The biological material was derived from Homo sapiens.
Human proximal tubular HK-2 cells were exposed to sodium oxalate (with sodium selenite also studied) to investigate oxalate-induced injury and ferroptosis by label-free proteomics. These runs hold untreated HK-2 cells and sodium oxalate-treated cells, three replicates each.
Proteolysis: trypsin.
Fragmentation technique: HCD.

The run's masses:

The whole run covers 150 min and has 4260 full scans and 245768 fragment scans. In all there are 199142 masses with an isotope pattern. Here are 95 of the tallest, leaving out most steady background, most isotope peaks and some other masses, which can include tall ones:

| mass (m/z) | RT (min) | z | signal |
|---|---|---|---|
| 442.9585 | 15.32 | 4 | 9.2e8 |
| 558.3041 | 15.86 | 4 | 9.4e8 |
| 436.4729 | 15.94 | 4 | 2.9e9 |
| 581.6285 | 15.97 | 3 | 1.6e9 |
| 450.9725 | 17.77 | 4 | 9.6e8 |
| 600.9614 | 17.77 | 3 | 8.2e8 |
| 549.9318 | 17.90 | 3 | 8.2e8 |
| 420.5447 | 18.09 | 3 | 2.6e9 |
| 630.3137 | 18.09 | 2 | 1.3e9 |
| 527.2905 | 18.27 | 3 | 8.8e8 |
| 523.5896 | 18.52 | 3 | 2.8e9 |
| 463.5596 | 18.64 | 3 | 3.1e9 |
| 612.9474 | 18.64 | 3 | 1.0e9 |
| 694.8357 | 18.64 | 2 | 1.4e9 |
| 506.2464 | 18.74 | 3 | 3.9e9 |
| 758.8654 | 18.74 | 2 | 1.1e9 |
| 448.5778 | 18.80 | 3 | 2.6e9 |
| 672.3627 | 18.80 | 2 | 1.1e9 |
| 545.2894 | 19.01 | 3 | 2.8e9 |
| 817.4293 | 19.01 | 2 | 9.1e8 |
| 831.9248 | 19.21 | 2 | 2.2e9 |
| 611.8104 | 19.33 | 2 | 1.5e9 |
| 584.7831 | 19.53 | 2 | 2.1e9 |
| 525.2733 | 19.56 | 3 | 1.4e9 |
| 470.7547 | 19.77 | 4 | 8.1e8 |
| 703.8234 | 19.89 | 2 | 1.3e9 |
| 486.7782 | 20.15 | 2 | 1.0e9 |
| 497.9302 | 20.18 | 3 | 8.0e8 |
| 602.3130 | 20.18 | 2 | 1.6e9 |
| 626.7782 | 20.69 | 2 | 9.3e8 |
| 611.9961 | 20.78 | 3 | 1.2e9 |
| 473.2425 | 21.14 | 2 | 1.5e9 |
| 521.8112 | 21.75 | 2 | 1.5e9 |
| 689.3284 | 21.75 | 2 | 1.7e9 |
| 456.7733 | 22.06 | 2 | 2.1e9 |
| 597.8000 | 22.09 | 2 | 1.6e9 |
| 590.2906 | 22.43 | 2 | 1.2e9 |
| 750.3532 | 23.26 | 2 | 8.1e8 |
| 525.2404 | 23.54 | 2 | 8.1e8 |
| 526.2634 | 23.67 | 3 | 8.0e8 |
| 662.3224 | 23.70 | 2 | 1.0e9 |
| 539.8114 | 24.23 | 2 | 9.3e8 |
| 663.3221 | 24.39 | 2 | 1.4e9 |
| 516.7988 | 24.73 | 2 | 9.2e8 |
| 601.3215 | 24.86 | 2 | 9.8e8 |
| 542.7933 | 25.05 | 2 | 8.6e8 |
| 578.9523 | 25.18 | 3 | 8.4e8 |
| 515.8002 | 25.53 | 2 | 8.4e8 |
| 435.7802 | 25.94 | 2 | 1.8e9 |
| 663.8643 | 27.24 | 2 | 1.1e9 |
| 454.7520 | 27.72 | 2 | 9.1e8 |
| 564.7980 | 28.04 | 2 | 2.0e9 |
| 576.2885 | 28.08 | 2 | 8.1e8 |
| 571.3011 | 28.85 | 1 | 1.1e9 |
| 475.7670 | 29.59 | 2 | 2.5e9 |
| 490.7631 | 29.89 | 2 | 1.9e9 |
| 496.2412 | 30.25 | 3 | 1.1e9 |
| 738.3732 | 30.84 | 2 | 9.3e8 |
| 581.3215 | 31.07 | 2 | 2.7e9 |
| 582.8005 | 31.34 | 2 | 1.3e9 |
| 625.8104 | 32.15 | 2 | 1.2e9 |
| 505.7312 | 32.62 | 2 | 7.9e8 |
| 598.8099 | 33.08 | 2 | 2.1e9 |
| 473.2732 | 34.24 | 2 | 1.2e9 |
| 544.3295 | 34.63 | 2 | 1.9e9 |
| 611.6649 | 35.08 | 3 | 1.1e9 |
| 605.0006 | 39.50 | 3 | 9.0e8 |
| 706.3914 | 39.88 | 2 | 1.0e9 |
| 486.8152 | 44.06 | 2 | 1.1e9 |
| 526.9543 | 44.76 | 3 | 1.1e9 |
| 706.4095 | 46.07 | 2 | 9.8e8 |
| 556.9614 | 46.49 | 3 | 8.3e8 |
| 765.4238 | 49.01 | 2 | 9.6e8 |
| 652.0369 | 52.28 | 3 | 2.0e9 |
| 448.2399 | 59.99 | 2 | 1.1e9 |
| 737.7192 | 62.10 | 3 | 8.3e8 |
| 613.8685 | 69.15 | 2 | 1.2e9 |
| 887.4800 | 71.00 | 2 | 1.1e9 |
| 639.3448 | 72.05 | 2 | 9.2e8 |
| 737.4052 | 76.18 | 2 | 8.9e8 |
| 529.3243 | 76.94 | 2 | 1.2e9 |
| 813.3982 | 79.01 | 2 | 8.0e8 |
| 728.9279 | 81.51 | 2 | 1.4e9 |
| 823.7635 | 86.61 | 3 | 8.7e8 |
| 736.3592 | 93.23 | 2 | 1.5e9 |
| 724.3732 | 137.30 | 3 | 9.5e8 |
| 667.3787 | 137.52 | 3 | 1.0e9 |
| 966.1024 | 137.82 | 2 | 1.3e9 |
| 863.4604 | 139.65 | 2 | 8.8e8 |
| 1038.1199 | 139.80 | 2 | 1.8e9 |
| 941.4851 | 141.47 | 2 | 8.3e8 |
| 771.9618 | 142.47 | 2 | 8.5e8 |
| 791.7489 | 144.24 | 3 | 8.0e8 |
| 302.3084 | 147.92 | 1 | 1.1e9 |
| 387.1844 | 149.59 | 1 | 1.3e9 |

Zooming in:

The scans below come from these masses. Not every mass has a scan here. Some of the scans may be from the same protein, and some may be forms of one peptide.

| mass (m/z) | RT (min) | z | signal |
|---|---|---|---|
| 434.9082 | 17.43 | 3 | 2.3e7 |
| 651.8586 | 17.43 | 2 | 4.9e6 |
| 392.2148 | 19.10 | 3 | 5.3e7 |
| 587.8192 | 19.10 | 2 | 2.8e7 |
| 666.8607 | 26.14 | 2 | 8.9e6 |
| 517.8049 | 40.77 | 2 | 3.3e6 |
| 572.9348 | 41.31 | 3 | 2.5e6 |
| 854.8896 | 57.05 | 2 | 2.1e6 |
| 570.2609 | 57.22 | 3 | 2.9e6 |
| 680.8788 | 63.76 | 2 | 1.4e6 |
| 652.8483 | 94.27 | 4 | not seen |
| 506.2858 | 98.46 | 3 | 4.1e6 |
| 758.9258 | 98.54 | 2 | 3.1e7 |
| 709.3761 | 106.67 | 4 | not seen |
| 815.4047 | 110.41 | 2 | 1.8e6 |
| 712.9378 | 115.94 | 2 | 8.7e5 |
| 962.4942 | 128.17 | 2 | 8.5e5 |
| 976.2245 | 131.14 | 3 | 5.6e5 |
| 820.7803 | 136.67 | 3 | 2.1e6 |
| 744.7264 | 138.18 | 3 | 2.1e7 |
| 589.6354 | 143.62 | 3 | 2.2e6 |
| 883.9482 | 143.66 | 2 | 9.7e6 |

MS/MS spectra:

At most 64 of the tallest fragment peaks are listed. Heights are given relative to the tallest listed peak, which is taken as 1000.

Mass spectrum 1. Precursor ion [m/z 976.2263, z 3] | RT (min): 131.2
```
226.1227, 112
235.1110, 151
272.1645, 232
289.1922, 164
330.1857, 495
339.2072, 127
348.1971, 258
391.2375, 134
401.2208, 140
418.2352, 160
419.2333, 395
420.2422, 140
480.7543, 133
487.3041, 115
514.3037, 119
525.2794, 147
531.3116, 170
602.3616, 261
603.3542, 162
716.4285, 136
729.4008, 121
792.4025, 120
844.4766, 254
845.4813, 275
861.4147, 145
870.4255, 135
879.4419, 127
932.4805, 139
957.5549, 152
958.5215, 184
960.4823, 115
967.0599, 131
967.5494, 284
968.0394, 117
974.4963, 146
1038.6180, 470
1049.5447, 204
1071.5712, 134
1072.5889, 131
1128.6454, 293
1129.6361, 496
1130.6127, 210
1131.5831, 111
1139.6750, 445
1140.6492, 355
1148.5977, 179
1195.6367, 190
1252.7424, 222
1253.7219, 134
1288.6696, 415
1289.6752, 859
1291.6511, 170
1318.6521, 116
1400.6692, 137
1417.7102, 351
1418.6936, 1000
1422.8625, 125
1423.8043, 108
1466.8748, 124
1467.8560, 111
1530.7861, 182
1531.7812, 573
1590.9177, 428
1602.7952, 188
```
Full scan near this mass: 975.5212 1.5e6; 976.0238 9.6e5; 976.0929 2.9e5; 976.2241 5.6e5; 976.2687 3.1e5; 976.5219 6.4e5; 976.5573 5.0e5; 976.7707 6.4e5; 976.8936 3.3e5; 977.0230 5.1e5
Shortlist:
  QNHVVDVSVAVSTPAGLITPIVFNAHIK: highly likely
Assigned peaks: 339.2072 int PAGL; 480.7543 b9-H2O(2+); 525.2794 b10(2+); 729.4008 y6; 792.4025 b7; 861.4147 b8-H2O; 879.4419 b8; 960.4823 b9-H2O; 1038.6180 y9; 1049.5447 b10; 1130.6127 b11-H2O; 1131.5831 b11-NH3; 1139.6750 y10; 1148.5977 b11; 1252.7424 y11; 1318.6521 b13-H2O; 1422.8625 y13; 1590.9177 y15
Probable co-eluting peptide: FSLALEC[Carbamidomethyl]GNIEIALEAAK/2 at m/z 975.02, with 235.1110 b2; 348.1971 b3; 418.2352 y4; 419.2333 b4; 1288.6696 y12; 1417.7102 y13; 1530.7861 y14

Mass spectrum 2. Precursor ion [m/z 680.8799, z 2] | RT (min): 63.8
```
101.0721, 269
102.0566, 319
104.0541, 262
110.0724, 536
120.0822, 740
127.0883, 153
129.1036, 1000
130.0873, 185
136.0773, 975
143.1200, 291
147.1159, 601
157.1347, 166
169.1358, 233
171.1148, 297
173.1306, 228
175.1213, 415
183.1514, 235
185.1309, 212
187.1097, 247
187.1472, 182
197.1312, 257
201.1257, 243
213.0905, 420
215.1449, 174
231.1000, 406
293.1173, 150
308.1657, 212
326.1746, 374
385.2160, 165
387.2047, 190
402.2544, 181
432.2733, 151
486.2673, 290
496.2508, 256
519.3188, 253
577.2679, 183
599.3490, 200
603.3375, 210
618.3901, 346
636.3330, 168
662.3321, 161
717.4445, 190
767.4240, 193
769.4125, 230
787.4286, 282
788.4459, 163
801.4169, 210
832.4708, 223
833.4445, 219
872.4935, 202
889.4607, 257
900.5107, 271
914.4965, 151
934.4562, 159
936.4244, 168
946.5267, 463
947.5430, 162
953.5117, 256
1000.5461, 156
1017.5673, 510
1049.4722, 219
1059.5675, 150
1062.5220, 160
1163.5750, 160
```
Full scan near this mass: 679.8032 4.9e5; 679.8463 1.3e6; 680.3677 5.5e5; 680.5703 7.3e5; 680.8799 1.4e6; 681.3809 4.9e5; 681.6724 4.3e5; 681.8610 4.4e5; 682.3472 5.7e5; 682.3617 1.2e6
Shortlist:
  ETIANDVVSLATK: almost certain
Assigned peaks: 102.0566 a1; 129.1036 y1-H2O; 130.0873 y1-NH3; 147.1159 y1; 213.0905 b2-H2O; 231.1000 b2; 326.1746 b3-H2O; 519.3188 y5; 618.3901 y6; 717.4445 y7; 832.4708 y8; 946.5267 y9; 1000.5461 y10-NH3; 1017.5673 y10

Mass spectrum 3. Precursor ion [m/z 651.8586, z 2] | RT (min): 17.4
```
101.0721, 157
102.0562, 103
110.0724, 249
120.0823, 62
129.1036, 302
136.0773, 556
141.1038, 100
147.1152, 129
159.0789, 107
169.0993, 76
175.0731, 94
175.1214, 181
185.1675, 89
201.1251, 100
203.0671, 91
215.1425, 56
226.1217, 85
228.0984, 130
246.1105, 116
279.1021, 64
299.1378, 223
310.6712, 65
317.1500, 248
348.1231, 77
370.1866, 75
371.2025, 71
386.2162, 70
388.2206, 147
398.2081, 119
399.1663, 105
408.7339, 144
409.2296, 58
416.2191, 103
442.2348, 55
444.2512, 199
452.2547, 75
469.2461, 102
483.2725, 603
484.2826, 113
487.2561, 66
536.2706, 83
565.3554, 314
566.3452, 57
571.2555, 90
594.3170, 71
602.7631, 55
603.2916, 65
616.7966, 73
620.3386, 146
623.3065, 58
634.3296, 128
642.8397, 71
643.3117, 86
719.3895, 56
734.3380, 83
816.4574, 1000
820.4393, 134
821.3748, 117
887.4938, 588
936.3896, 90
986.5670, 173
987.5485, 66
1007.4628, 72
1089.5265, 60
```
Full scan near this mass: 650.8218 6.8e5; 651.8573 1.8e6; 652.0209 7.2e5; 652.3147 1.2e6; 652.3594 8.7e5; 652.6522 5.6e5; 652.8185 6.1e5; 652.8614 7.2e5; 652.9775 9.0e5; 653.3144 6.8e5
Shortlist:
  TGSAVAPVHPPNR: almost certain
Assigned peaks: 110.0724 immonium H; 141.1038 int AP-CO; 159.0789 b2; 169.0993 int AP; 175.1214 y1; 228.0984 b3-H2O; 246.1105 b3; 299.1378 b4-H2O; 317.1500 b4; 386.2162 y3; 388.2206 a5; 398.2081 b5-H2O; 408.7339 y7(2+); 416.2191 b5; 444.2512 y8(2+); 469.2461 b6-H2O; 483.2725 y4; 487.2561 b6; 620.3386 y5; 816.4574 y7; 820.4393 b9; 887.4938 y8; 986.5670 y9

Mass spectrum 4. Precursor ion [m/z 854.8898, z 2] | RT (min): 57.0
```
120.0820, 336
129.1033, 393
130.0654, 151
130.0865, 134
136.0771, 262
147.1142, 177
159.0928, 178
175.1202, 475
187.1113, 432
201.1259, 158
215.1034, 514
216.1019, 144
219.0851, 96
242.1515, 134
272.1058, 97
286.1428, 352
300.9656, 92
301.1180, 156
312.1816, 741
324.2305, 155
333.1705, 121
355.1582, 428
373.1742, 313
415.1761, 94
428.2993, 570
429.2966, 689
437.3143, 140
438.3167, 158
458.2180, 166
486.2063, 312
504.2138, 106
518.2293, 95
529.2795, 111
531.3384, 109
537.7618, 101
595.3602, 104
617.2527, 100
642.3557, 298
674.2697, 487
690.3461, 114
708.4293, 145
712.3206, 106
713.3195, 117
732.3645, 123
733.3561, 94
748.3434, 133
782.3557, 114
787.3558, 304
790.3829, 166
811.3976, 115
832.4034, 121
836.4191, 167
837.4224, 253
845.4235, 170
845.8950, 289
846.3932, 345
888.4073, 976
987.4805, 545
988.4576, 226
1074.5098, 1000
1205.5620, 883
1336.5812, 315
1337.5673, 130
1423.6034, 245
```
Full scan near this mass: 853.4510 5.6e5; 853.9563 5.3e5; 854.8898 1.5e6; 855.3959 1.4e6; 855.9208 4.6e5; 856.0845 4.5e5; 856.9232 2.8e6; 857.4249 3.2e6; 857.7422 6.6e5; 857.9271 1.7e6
Shortlist:
  DVASMMSVTLSC[Carbamidomethyl]DHR: almost certain
Assigned peaks: 175.1202 y1; 187.1113 a2; 201.1259 int VT; 215.1034 b2; 286.1428 b3; 312.1816 y2; 355.1582 b4-H2O; 373.1742 b4; 486.2063 b5-H2O; 504.2138 b5; 537.7618 y9(2+); 617.2527 b6-H2O; 674.2697 y5; 712.3206 y12(2+); 787.3558 y6; 888.4073 y7; 987.4805 y8; 1074.5098 y9; 1205.5620 y10; 1336.5812 y11; 1423.6034 y12

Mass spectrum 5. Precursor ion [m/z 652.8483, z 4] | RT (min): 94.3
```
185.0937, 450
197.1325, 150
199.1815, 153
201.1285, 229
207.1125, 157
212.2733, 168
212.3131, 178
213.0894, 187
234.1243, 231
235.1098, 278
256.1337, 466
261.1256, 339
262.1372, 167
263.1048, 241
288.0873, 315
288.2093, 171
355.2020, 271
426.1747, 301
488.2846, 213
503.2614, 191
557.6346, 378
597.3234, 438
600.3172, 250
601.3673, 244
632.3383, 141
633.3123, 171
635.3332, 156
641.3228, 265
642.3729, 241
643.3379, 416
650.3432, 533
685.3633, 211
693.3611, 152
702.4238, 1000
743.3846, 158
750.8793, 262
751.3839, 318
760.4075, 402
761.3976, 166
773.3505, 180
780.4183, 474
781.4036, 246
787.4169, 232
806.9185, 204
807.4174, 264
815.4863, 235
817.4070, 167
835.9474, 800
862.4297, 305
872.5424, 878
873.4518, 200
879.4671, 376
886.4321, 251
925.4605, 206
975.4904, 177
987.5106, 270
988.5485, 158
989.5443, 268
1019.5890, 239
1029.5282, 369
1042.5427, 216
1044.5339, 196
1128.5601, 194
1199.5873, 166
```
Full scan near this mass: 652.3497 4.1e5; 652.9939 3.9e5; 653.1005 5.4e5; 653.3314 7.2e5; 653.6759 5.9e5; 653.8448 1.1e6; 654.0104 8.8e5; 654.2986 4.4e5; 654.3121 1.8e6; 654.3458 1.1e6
Shortlist:
  [Acetyl]-AAAVLSGPSAGSAAGVPGGTGGLSAVSSGPR: about even
Assigned peaks: 185.0937 b2; 256.1337 b3; 355.2020 b4; 503.2614 y5; 650.3432 y15(2+); 743.3846 y8-NH3; 760.4075 y8; 1128.5601 y13-NH3

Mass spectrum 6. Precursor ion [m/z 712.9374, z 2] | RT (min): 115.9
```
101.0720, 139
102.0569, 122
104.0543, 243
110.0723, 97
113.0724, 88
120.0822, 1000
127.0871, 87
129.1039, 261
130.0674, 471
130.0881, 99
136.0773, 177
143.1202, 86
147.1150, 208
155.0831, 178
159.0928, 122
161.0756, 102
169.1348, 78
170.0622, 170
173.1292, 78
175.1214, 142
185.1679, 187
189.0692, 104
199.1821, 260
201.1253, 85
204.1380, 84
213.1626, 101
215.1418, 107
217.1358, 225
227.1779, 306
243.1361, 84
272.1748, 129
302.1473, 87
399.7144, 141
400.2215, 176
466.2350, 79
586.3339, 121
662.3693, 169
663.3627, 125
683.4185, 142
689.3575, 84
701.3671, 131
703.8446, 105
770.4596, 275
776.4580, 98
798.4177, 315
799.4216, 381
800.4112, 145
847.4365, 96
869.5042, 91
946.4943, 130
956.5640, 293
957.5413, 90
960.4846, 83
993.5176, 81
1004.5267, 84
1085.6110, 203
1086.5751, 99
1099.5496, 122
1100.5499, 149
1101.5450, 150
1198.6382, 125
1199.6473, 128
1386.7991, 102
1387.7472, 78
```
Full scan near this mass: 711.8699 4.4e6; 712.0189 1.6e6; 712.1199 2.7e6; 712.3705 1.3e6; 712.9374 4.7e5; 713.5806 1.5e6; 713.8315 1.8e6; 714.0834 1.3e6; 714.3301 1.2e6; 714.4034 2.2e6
Shortlist:
  LLLESVSGLLQPR: almost certain
Assigned peaks: 101.0720 immonium Q; 102.0569 immonium E; 175.1214 y1; 199.1821 a2; 227.1779 b2; 272.1748 y2; 683.4185 y6; 770.4596 y7; 956.5640 y9; 1085.6110 y10

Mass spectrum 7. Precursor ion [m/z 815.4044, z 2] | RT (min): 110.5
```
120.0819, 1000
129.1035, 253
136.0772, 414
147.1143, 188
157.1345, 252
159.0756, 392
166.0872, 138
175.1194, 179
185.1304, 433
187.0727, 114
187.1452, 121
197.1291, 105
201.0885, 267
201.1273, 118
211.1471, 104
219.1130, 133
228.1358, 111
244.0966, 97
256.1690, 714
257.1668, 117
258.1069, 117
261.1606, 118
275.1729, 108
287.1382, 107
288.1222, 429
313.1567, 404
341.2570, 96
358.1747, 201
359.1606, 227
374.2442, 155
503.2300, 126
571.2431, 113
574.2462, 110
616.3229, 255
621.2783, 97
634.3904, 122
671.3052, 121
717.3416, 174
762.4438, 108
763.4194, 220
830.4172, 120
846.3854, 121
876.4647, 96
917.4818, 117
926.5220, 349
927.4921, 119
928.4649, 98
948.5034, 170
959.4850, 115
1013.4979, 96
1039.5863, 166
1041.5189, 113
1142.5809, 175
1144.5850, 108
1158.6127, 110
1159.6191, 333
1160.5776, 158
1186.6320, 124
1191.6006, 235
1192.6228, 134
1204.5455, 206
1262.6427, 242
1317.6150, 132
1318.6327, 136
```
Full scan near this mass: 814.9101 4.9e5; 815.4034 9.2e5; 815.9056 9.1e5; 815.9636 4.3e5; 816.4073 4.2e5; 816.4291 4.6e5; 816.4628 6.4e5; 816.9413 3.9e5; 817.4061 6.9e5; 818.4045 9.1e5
Shortlist:
  TGEAETITTHYLFF: almost certain
Assigned peaks: 120.0819 immonium F; 136.0772 immonium Y; 159.0756 b2; 166.0872 y1; 288.1222 b3; 313.1567 y2; 359.1606 b4; 503.2300 int TTHY; 571.2431 b6-H2O; 928.4649 y7; 1142.5809 y9; 1204.5455 b11; 1317.6150 b12

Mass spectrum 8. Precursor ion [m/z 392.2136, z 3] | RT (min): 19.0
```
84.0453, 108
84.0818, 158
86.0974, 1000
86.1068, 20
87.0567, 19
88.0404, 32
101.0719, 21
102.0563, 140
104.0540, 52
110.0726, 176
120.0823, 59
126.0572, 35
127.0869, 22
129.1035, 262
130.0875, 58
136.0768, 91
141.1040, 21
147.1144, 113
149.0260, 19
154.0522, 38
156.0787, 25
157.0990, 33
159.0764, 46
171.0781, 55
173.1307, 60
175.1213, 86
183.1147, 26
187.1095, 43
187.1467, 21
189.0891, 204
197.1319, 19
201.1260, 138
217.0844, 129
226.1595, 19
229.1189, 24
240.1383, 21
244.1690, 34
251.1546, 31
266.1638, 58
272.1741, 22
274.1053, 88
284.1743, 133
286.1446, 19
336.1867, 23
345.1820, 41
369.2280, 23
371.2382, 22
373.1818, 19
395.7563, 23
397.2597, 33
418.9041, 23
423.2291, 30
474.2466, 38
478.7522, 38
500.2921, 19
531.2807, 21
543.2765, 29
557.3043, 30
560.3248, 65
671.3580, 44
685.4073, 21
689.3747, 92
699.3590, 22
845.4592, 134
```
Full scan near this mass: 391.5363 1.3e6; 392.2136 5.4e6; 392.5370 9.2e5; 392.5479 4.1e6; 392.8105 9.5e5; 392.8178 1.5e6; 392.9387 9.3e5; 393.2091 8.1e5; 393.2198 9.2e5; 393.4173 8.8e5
Shortlist:
  ISEGVEYIHK: almost certain
Assigned peaks: 84.0453 immonium E-H2O; 84.0818 immonium K-NH3; 86.0974 immonium L/I; 102.0563 immonium E; 110.0726 immonium H; 129.1035 y1-H2O; 130.0875 y1-NH3; 136.0768 immonium Y; 147.1144 y1; 157.0990 int GV; 173.1307 a2; 183.1147 b2-H2O; 189.0891 int SE-CO; 201.1260 b2; 217.0844 int SE; 229.1189 int VE; 251.1546 int IH; 266.1638 y2-H2O; 274.1053 int SEG; 284.1743 y2; 286.1446 int EGV; 336.1867 y5-H2O(2+); 397.2597 y3; 423.2291 y7(2+); 478.7522 y8-H2O(2+); 560.3248 y4; 671.3580 y5-H2O; 689.3747 y5; 845.4592 y7

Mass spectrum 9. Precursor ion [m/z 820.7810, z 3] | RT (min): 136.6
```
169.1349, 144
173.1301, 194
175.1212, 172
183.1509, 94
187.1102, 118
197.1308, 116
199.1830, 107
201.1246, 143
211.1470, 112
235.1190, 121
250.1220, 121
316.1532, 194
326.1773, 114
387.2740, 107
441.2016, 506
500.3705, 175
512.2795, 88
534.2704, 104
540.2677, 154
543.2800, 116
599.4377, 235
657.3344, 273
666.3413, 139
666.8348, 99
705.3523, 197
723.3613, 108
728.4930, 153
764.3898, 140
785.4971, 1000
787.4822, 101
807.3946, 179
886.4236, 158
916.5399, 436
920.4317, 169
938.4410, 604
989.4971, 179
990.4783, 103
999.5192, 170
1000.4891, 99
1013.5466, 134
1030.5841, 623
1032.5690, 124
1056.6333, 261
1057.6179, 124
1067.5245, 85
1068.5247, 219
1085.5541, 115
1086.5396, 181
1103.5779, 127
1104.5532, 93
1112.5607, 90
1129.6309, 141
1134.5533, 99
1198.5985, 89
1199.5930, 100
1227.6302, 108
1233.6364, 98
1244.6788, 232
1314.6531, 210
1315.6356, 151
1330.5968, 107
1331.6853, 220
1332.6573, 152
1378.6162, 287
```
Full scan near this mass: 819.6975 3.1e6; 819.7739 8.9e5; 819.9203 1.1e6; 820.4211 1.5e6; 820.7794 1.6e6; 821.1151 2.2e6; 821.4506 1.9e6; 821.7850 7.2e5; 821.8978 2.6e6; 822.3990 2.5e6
Shortlist:
  QTIPHYYLSIDVNMGEVLLVR: highly likely
Assigned peaks: 173.1301 int LS-CO; 175.1212 y1; 183.1509 int IP-CO; 201.1246 int LS; 211.1470 int IP; 316.1532 int SID; 326.1773 b3-NH3; 387.2740 y3; 543.2800 b9-H2O(2+); 599.4377 y5; 657.3344 b11-H2O(2+); 666.3413 b11(2+); 723.3613 b6-NH3; 764.3898 b13-NH3(2+); 785.4971 y7; 886.4236 b7-NH3; 916.5399 y8; 1013.5466 y9-NH3; 1030.5841 y9; 1085.5541 b9-H2O; 1086.5396 b9-NH3; 1103.5779 b9; 1244.6788 y11; 1314.6531 b11-NH3; 1331.6853 b11

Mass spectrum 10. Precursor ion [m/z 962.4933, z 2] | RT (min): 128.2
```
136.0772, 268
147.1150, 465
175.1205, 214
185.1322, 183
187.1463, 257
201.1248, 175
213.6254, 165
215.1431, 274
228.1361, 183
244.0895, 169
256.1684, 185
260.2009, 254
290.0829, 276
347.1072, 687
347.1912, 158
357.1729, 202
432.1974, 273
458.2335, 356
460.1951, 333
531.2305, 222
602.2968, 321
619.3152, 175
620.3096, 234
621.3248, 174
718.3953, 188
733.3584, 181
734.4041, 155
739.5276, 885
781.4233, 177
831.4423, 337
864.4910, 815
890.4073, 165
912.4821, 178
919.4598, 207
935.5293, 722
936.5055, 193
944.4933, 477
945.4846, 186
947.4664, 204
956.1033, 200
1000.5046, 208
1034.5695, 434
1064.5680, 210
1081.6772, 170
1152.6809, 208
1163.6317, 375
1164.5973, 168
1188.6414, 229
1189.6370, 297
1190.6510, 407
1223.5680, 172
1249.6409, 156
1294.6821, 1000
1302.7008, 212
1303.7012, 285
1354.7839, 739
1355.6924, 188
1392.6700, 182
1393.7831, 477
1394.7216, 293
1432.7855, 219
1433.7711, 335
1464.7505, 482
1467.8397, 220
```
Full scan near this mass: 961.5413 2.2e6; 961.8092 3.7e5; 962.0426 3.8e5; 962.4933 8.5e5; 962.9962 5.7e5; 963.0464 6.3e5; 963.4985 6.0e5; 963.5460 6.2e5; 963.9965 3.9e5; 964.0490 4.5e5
Shortlist:
  C[Carbamidomethyl]EGLAVMEVAPSFSSVLK: almost certain
Assigned peaks: 147.1150 y1; 260.2009 y2; 290.0829 b2; 347.1072 b3; 432.1974 a4; 460.1951 b4; 531.2305 b5; 864.4910 y8; 935.5293 y9; 1034.5695 y10; 1163.6317 y11; 1294.6821 y12; 1464.7505 y14

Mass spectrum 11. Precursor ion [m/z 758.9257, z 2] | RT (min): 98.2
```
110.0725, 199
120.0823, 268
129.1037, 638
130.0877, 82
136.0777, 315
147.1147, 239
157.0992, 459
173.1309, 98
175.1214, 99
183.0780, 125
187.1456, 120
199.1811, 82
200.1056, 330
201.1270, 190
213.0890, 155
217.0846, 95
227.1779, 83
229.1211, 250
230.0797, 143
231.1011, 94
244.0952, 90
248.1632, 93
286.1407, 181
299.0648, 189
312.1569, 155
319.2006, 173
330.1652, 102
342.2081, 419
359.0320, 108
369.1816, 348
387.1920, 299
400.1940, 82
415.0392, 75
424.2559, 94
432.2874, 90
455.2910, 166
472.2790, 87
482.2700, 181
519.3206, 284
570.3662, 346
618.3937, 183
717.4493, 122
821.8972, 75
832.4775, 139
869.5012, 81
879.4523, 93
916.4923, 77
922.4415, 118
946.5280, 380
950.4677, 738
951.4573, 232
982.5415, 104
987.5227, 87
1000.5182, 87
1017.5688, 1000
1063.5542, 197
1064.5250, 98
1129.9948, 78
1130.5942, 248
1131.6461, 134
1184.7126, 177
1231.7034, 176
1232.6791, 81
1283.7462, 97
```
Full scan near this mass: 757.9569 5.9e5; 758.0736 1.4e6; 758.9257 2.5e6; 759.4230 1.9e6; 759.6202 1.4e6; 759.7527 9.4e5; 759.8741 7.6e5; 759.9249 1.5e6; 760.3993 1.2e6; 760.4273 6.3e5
Compared with scan 2, this peptide measures about 156.09 Da heavier. Shared peaks include scan 2's y1, y5, y6, y7, y8, y9 and y10. Shifted by that mass: scan 2's b2 to 387.1920 (b4 here).
Shortlist:
  GVETIANDVVSLATK: almost certain
Assigned peaks: 129.1037 a2; 130.0877 y1-NH3; 147.1147 y1; 157.0992 b2; 173.1309 int SL-CO; 201.1270 int SL; 213.0890 int ET-H2O; 229.1211 int VE; 230.0797 int ND; 231.1011 int ET; 248.1632 y2; 286.1407 b3; 319.2006 y3; 369.1816 b4-H2O; 387.1920 b4; 432.2874 y4; 482.2700 b5-H2O; 519.3206 y5; 618.3937 y6; 717.4493 y7; 832.4775 y8; 946.5280 y9; 1017.5688 y10; 1231.7034 y12

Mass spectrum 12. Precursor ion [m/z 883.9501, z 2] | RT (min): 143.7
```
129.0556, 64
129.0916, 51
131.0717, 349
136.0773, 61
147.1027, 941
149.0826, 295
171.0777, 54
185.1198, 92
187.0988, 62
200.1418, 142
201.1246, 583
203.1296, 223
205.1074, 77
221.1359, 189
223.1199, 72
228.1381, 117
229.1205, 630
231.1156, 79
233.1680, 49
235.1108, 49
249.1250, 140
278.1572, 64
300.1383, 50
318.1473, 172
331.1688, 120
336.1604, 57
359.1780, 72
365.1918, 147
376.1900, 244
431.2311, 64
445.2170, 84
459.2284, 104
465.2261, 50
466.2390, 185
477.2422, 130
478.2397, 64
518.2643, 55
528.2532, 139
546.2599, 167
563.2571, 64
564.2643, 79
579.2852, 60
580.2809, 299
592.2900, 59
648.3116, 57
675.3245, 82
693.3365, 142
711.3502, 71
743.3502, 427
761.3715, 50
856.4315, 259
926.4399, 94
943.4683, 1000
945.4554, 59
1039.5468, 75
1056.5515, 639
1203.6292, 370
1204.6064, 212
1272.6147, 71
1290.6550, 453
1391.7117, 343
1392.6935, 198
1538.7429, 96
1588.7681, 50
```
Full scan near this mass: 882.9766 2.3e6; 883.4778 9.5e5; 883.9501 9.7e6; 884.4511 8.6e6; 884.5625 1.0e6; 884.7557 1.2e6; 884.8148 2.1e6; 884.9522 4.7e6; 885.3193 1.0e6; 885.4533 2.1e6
Shortlist:
  DLFTSFISLYNTSMK: almost certain
Assigned peaks: 136.0773 immonium Y; 201.1246 a2; 229.1205 b2; 231.1156 int FT-H2O; 235.1108 int SF; 249.1250 int FT; 278.1572 y2; 318.1473 int FTS-H2O; 336.1604 int FTS; 365.1918 y3; 376.1900 b3; 459.2284 b4-H2O; 466.2390 y4; 477.2422 b4; 546.2599 b5-H2O; 563.2571 y5-NH3; 564.2643 b5; 580.2809 y5; 693.3365 b6-H2O; 711.3502 b6; 743.3502 y6; 761.3715 y13-NH3(2+); 856.4315 y7; 926.4399 y8-NH3; 943.4683 y8; 1056.5515 y9; 1203.6292 y10; 1290.6550 y11; 1391.7117 y12

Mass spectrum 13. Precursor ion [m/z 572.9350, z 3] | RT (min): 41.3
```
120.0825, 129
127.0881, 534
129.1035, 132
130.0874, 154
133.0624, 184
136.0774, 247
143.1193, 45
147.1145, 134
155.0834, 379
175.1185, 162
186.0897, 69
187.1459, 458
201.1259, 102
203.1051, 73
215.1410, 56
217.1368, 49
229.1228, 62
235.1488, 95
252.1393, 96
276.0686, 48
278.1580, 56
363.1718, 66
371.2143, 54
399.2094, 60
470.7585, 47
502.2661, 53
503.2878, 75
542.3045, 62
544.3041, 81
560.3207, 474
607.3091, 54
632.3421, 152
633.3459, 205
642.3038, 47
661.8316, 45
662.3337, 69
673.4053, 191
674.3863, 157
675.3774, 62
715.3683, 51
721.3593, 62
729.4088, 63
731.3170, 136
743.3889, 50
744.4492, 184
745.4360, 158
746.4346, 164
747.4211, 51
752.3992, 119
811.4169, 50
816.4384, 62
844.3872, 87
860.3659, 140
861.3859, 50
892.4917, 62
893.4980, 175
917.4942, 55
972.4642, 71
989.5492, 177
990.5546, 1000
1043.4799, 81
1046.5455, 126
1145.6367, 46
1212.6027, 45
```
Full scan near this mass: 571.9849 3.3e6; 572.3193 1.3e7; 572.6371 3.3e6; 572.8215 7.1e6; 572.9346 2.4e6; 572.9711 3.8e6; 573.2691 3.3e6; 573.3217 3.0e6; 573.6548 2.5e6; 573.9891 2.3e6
Shortlist:
  DC[Carbamidomethyl]TQC[Carbamidomethyl]LQHPWLMK: more likely than not
Assigned peaks: 129.1035 y1-H2O; 130.0874 y1-NH3; 147.1145 y1; 276.0686 b2; 278.1580 y2; 662.3337 y10-NH3(2+); 674.3863 y5; 721.3593 y11(2+); 811.4169 y6; 1212.6027 y9

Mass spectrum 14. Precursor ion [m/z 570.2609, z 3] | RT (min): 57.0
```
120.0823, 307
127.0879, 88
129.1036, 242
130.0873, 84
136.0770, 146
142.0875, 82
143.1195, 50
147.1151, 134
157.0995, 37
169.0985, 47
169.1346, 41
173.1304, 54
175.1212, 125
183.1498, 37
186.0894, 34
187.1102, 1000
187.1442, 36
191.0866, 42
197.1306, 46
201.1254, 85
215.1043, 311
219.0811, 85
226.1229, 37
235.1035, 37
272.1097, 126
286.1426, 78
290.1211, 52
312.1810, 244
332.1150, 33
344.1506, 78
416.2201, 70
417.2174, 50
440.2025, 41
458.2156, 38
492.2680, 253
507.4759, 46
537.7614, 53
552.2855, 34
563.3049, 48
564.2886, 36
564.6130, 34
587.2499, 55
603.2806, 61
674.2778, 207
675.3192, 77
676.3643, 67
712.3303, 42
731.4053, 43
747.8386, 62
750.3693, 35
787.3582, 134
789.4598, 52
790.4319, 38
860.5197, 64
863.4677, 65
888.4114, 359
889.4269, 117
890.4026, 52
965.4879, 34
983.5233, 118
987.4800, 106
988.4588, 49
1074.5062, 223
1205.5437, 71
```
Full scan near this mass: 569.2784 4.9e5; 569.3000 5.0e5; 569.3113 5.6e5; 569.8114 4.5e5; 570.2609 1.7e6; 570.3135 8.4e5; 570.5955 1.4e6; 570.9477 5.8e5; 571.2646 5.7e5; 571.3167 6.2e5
The same neutral mass as scan 4, in a different charge state and at about the same time. The peaks in common include that scan's y2, y5, y6, y7, y8, y9, y9(2+) and y10.
Shortlist:
  DVASMMSVTLSC[Carbamidomethyl]DHR: almost certain
Assigned peaks: 173.1304 int VT-CO; 175.1212 y1; 187.1102 a2; 191.0866 int SM-CO; 201.1254 int VT; 215.1043 b2; 219.0811 int SM; 272.1097 int ASM-H2O; 286.1426 b3; 290.1211 int ASM; 312.1810 y2; 537.7614 y9(2+); 587.2499 y4; 603.2806 y10(2+); 674.2778 y5; 747.8386 y13(2+); 787.3582 y6; 888.4114 y7; 987.4800 y8; 1074.5062 y9; 1205.5437 y10

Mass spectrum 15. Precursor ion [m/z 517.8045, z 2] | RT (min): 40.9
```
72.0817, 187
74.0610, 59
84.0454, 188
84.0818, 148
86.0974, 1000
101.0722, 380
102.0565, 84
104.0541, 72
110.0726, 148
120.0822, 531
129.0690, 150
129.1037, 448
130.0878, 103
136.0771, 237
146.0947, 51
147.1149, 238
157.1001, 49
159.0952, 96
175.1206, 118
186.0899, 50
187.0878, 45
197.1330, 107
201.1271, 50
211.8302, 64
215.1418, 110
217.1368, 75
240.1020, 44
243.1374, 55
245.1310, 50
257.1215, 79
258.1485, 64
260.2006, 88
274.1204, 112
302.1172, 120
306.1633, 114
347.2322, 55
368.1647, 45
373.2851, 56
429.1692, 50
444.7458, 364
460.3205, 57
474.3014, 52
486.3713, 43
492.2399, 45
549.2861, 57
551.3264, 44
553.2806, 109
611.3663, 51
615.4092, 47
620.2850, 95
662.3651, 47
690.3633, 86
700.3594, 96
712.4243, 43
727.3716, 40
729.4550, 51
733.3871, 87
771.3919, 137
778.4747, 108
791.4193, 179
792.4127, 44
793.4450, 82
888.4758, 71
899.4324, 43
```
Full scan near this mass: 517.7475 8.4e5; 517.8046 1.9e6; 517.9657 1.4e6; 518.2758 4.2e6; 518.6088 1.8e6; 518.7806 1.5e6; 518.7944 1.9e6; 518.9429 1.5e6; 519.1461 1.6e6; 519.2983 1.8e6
Shortlist:
  AGQYEILLK: highly likely
Assigned peaks: 84.0454 immonium E-H2O; 84.0818 immonium K-NH3; 86.0974 immonium L/I; 101.0722 a2; 102.0565 immonium E; 129.0690 b2; 129.1037 y1-H2O; 130.0878 y1-NH3; 136.0771 immonium Y; 147.1149 y1; 240.1020 b3-NH3; 257.1215 b3; 260.2006 y2; 373.2851 y3; 486.3713 y4; 615.4092 y5; 778.4747 y6; 888.4758 b8

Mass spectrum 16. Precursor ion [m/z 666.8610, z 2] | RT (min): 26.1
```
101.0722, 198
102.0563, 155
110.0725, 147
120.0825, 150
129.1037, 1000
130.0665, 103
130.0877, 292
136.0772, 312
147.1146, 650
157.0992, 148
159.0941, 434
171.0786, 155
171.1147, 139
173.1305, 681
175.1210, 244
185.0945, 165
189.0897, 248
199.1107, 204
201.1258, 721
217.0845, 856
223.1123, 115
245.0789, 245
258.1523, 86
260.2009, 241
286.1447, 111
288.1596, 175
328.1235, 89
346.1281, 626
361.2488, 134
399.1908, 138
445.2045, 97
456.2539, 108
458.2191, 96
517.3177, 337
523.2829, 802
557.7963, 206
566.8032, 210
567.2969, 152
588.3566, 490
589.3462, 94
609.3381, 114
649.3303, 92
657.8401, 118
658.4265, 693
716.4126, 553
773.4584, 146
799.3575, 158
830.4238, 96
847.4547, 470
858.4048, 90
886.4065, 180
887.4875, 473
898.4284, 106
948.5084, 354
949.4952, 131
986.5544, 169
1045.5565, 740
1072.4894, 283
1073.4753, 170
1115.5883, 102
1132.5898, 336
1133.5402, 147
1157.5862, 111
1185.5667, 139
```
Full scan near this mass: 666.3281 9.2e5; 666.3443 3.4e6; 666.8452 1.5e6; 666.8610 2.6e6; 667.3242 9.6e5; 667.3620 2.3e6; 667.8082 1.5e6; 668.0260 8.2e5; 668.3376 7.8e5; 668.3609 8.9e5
Shortlist:
  SLSPTMQAGTIAR: almost certain
Assigned peaks: 101.0722 immonium Q; 173.1305 a2; 175.1210 y1; 201.1258 b2; 286.1447 int SPT; 288.1596 b3; 517.3177 y5; 523.2829 y10(2+); 557.7963 y11-H2O(2+); 566.8032 y11(2+); 588.3566 y6; 716.4126 y7; 830.4238 y8-NH3; 847.4547 y8; 948.5084 y9; 1045.5565 y10; 1132.5898 y11

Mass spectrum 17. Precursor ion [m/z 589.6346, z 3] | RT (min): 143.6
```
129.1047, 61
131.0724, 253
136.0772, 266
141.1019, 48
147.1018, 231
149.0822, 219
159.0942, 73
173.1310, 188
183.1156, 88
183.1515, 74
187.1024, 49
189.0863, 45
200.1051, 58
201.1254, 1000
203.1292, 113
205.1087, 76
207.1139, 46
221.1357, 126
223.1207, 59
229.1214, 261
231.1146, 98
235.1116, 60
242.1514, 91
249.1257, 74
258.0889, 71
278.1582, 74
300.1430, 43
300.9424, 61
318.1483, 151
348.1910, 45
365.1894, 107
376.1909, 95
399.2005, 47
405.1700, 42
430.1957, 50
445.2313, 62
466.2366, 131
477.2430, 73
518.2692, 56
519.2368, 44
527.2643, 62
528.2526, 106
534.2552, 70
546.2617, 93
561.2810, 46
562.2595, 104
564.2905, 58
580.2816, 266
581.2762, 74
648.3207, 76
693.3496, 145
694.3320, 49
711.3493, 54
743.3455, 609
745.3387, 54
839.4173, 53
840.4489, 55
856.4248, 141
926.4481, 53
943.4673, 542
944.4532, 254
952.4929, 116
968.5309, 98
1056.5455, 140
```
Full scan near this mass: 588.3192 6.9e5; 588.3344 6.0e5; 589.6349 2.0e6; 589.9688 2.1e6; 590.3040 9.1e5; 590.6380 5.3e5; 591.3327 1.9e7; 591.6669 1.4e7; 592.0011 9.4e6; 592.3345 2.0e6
The same neutral mass as scan 12, at another charge and at about the same time. The peaks in common include scan 12's y2, y3, y4, y5, y6, y7, y8 and y9.
Shortlist:
  DLFTSFISLYNTSMK: almost certain
Assigned peaks: 129.1047 y1-H2O; 136.0772 immonium Y; 201.1254 a2; 207.1139 int SF-CO; 229.1214 b2; 231.1146 int FT-H2O; 235.1116 int SF; 249.1257 int FT; 278.1582 y2; 348.1910 a3; 365.1894 y3; 376.1909 b3; 466.2366 y4; 477.2430 b4; 546.2617 b5-H2O; 580.2816 y5; 711.3493 b6; 743.3455 y6; 839.4173 y7-NH3; 856.4248 y7; 926.4481 y8-NH3; 943.4673 y8; 1056.5455 y9

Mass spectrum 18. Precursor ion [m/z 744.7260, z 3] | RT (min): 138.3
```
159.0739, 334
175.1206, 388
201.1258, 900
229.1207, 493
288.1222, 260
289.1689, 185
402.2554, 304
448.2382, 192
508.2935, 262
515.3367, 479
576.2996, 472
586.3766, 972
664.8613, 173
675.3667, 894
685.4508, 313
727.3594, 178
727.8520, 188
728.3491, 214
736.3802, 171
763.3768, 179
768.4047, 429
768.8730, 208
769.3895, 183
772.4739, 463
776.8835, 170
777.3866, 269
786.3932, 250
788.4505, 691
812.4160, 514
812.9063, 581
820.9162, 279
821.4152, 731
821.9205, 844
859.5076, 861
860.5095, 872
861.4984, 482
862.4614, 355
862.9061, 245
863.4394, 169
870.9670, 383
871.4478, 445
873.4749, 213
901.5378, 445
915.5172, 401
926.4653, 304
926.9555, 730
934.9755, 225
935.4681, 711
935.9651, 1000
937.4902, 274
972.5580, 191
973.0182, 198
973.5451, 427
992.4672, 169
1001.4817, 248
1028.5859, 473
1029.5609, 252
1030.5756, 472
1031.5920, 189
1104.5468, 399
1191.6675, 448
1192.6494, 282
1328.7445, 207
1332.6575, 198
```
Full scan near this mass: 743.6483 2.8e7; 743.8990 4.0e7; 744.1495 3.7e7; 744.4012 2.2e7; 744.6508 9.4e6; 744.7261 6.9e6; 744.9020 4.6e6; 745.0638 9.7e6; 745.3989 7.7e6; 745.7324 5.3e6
Relative to scan 7, this peptide measures about 602.36 Da heavier. The peaks in common include scan 7's b2 and b3. Moved by the same mass: scan 7's y2 to 915.5172 (y7 here).
Shortlist:
  TGEAETITTHYLFFLGLYR: highly likely
Assigned peaks: 159.0739 b2; 175.1206 y1; 288.1222 b3; 508.2935 y4; 664.8613 y10(2+); 915.5172 y7; 937.4902 y15(2+); 973.0182 y16(2+); 1028.5859 y8; 1191.6675 y9; 1328.7445 y10

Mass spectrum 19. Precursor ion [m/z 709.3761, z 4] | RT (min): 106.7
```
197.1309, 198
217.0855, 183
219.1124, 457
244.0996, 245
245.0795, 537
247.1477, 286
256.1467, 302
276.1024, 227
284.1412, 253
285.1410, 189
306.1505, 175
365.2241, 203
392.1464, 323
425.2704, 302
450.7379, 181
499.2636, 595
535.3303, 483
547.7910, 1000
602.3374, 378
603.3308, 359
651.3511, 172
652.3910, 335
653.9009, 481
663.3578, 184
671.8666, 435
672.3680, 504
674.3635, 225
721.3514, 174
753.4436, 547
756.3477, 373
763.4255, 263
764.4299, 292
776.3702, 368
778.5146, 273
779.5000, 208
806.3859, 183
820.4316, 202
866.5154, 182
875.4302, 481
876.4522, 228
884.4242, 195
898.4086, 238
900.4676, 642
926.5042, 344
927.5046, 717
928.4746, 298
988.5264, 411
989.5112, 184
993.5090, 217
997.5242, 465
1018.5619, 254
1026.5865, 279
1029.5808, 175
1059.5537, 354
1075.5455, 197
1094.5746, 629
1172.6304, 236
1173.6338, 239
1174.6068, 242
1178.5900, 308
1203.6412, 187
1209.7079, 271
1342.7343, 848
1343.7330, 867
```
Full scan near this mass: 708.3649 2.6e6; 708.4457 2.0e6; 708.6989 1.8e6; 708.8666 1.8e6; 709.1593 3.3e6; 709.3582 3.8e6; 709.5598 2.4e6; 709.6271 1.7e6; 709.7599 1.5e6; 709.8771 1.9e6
Shortlist:
  VPPLQPMGPTC[Carbamidomethyl]PTPAPVPPPEAPSPFR: highly likely
Assigned peaks: 197.1309 b2; 365.2241 int PAPV; 450.7379 y8(2+); 499.2636 y9(2+); 535.3303 b5; 547.7910 y10(2+); 603.3308 y5; 672.3680 y13-H2O(2+); 674.3635 y6; 763.4255 b7; 900.4676 y8; 997.5242 y9; 1094.5746 y10; 1178.5900 b11; 1343.7330 y13-H2O

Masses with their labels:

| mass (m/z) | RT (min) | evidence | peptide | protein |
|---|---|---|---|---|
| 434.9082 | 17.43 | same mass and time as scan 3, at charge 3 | TGSAVAPVHPPNR | PELP1 |
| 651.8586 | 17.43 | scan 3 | TGSAVAPVHPPNR | PELP1 |
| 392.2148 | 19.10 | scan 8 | ISEGVEYIHK | MYLK |
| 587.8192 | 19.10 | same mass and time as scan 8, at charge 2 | ISEGVEYIHK | MYLK |
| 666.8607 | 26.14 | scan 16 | SLSPTMQAGTIAR | DLAT |
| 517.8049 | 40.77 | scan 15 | AGQYEILLK | MYLK |
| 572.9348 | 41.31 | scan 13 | DC[Carbamidomethyl]TQC[Carbamidomethyl]LQHPWLMK (uncertain) | MYLK, if the peptide is right |
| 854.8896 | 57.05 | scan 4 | DVASMMSVTLSC[Carbamidomethyl]DHR | DLAT |
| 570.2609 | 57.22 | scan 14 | DVASMMSVTLSC[Carbamidomethyl]DHR | DLAT |
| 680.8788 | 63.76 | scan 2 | ETIANDVVSLATK | DLAT |
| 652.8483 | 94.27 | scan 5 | [Acetyl]-AAAVLSGPSAGSAAGVPGGTGGLSAVSSGPR (uncertain) | PELP1, if the peptide is right |
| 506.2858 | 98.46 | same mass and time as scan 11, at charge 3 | GVETIANDVVSLATK | DLAT |
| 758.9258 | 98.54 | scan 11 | GVETIANDVVSLATK | DLAT |
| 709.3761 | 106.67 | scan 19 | VPPLQPMGPTC[Carbamidomethyl]PTPAPVPPPEAPSPFR | PELP1 |
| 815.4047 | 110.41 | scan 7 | TGEAETITTHYLFF | KDELR2 (or a close relative) |
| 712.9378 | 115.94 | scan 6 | LLLESVSGLLQPR | PELP1 |
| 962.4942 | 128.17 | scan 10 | C[Carbamidomethyl]EGLAVMEVAPSFSSVLK | a variant or close relative of MYLK |
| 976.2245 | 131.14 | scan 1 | QNHVVDVSVAVSTPAGLITPIVFNAHIK | DLAT |
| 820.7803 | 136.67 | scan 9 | QTIPHYYLSIDVNMGEVLLVR | DLAT |
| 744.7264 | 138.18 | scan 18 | TGEAETITTHYLFFLGLYR | KDELR2 (or a close relative) |
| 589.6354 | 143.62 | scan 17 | DLFTSFISLYNTSMK | KDELR2 |
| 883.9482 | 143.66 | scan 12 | DLFTSFISLYNTSMK | KDELR2 |

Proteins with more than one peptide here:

- Scans 1, 2, 4, 9, 11, 14 and 16: 6 peptides of Dihydrolipoyllysine-residue acetyltransferase component of pyruvate dehydrogenase complex, mitochondrial (DLAT, P10515). These scans cover residues 98-110, 441-461, 505-547 and 607-621 of its 647 residues.
- Scans 3, 6 and 19: 3 peptides of Proline-, glutamic acid- and leucine-rich protein 1 (PELP1, Q8IZL8). These scans cover residues 36-61 and 635-661 of its 1130 residues. Scan 5 may belong here too.
- Scans 7, 12, 17 and 18: 3 peptides of ER lumen protein-retaining receptor 2 (KDELR2, P33947). These scans cover residues 50-64 and 141-159 of its 212 residues. 2 of the peptides could also come from a close relative.
- Scans 8, 10 and 15: 3 peptides of Myosin light chain kinase, smooth muscle (MYLK, Q15746) or of its close relatives. Scan 13 may belong here too.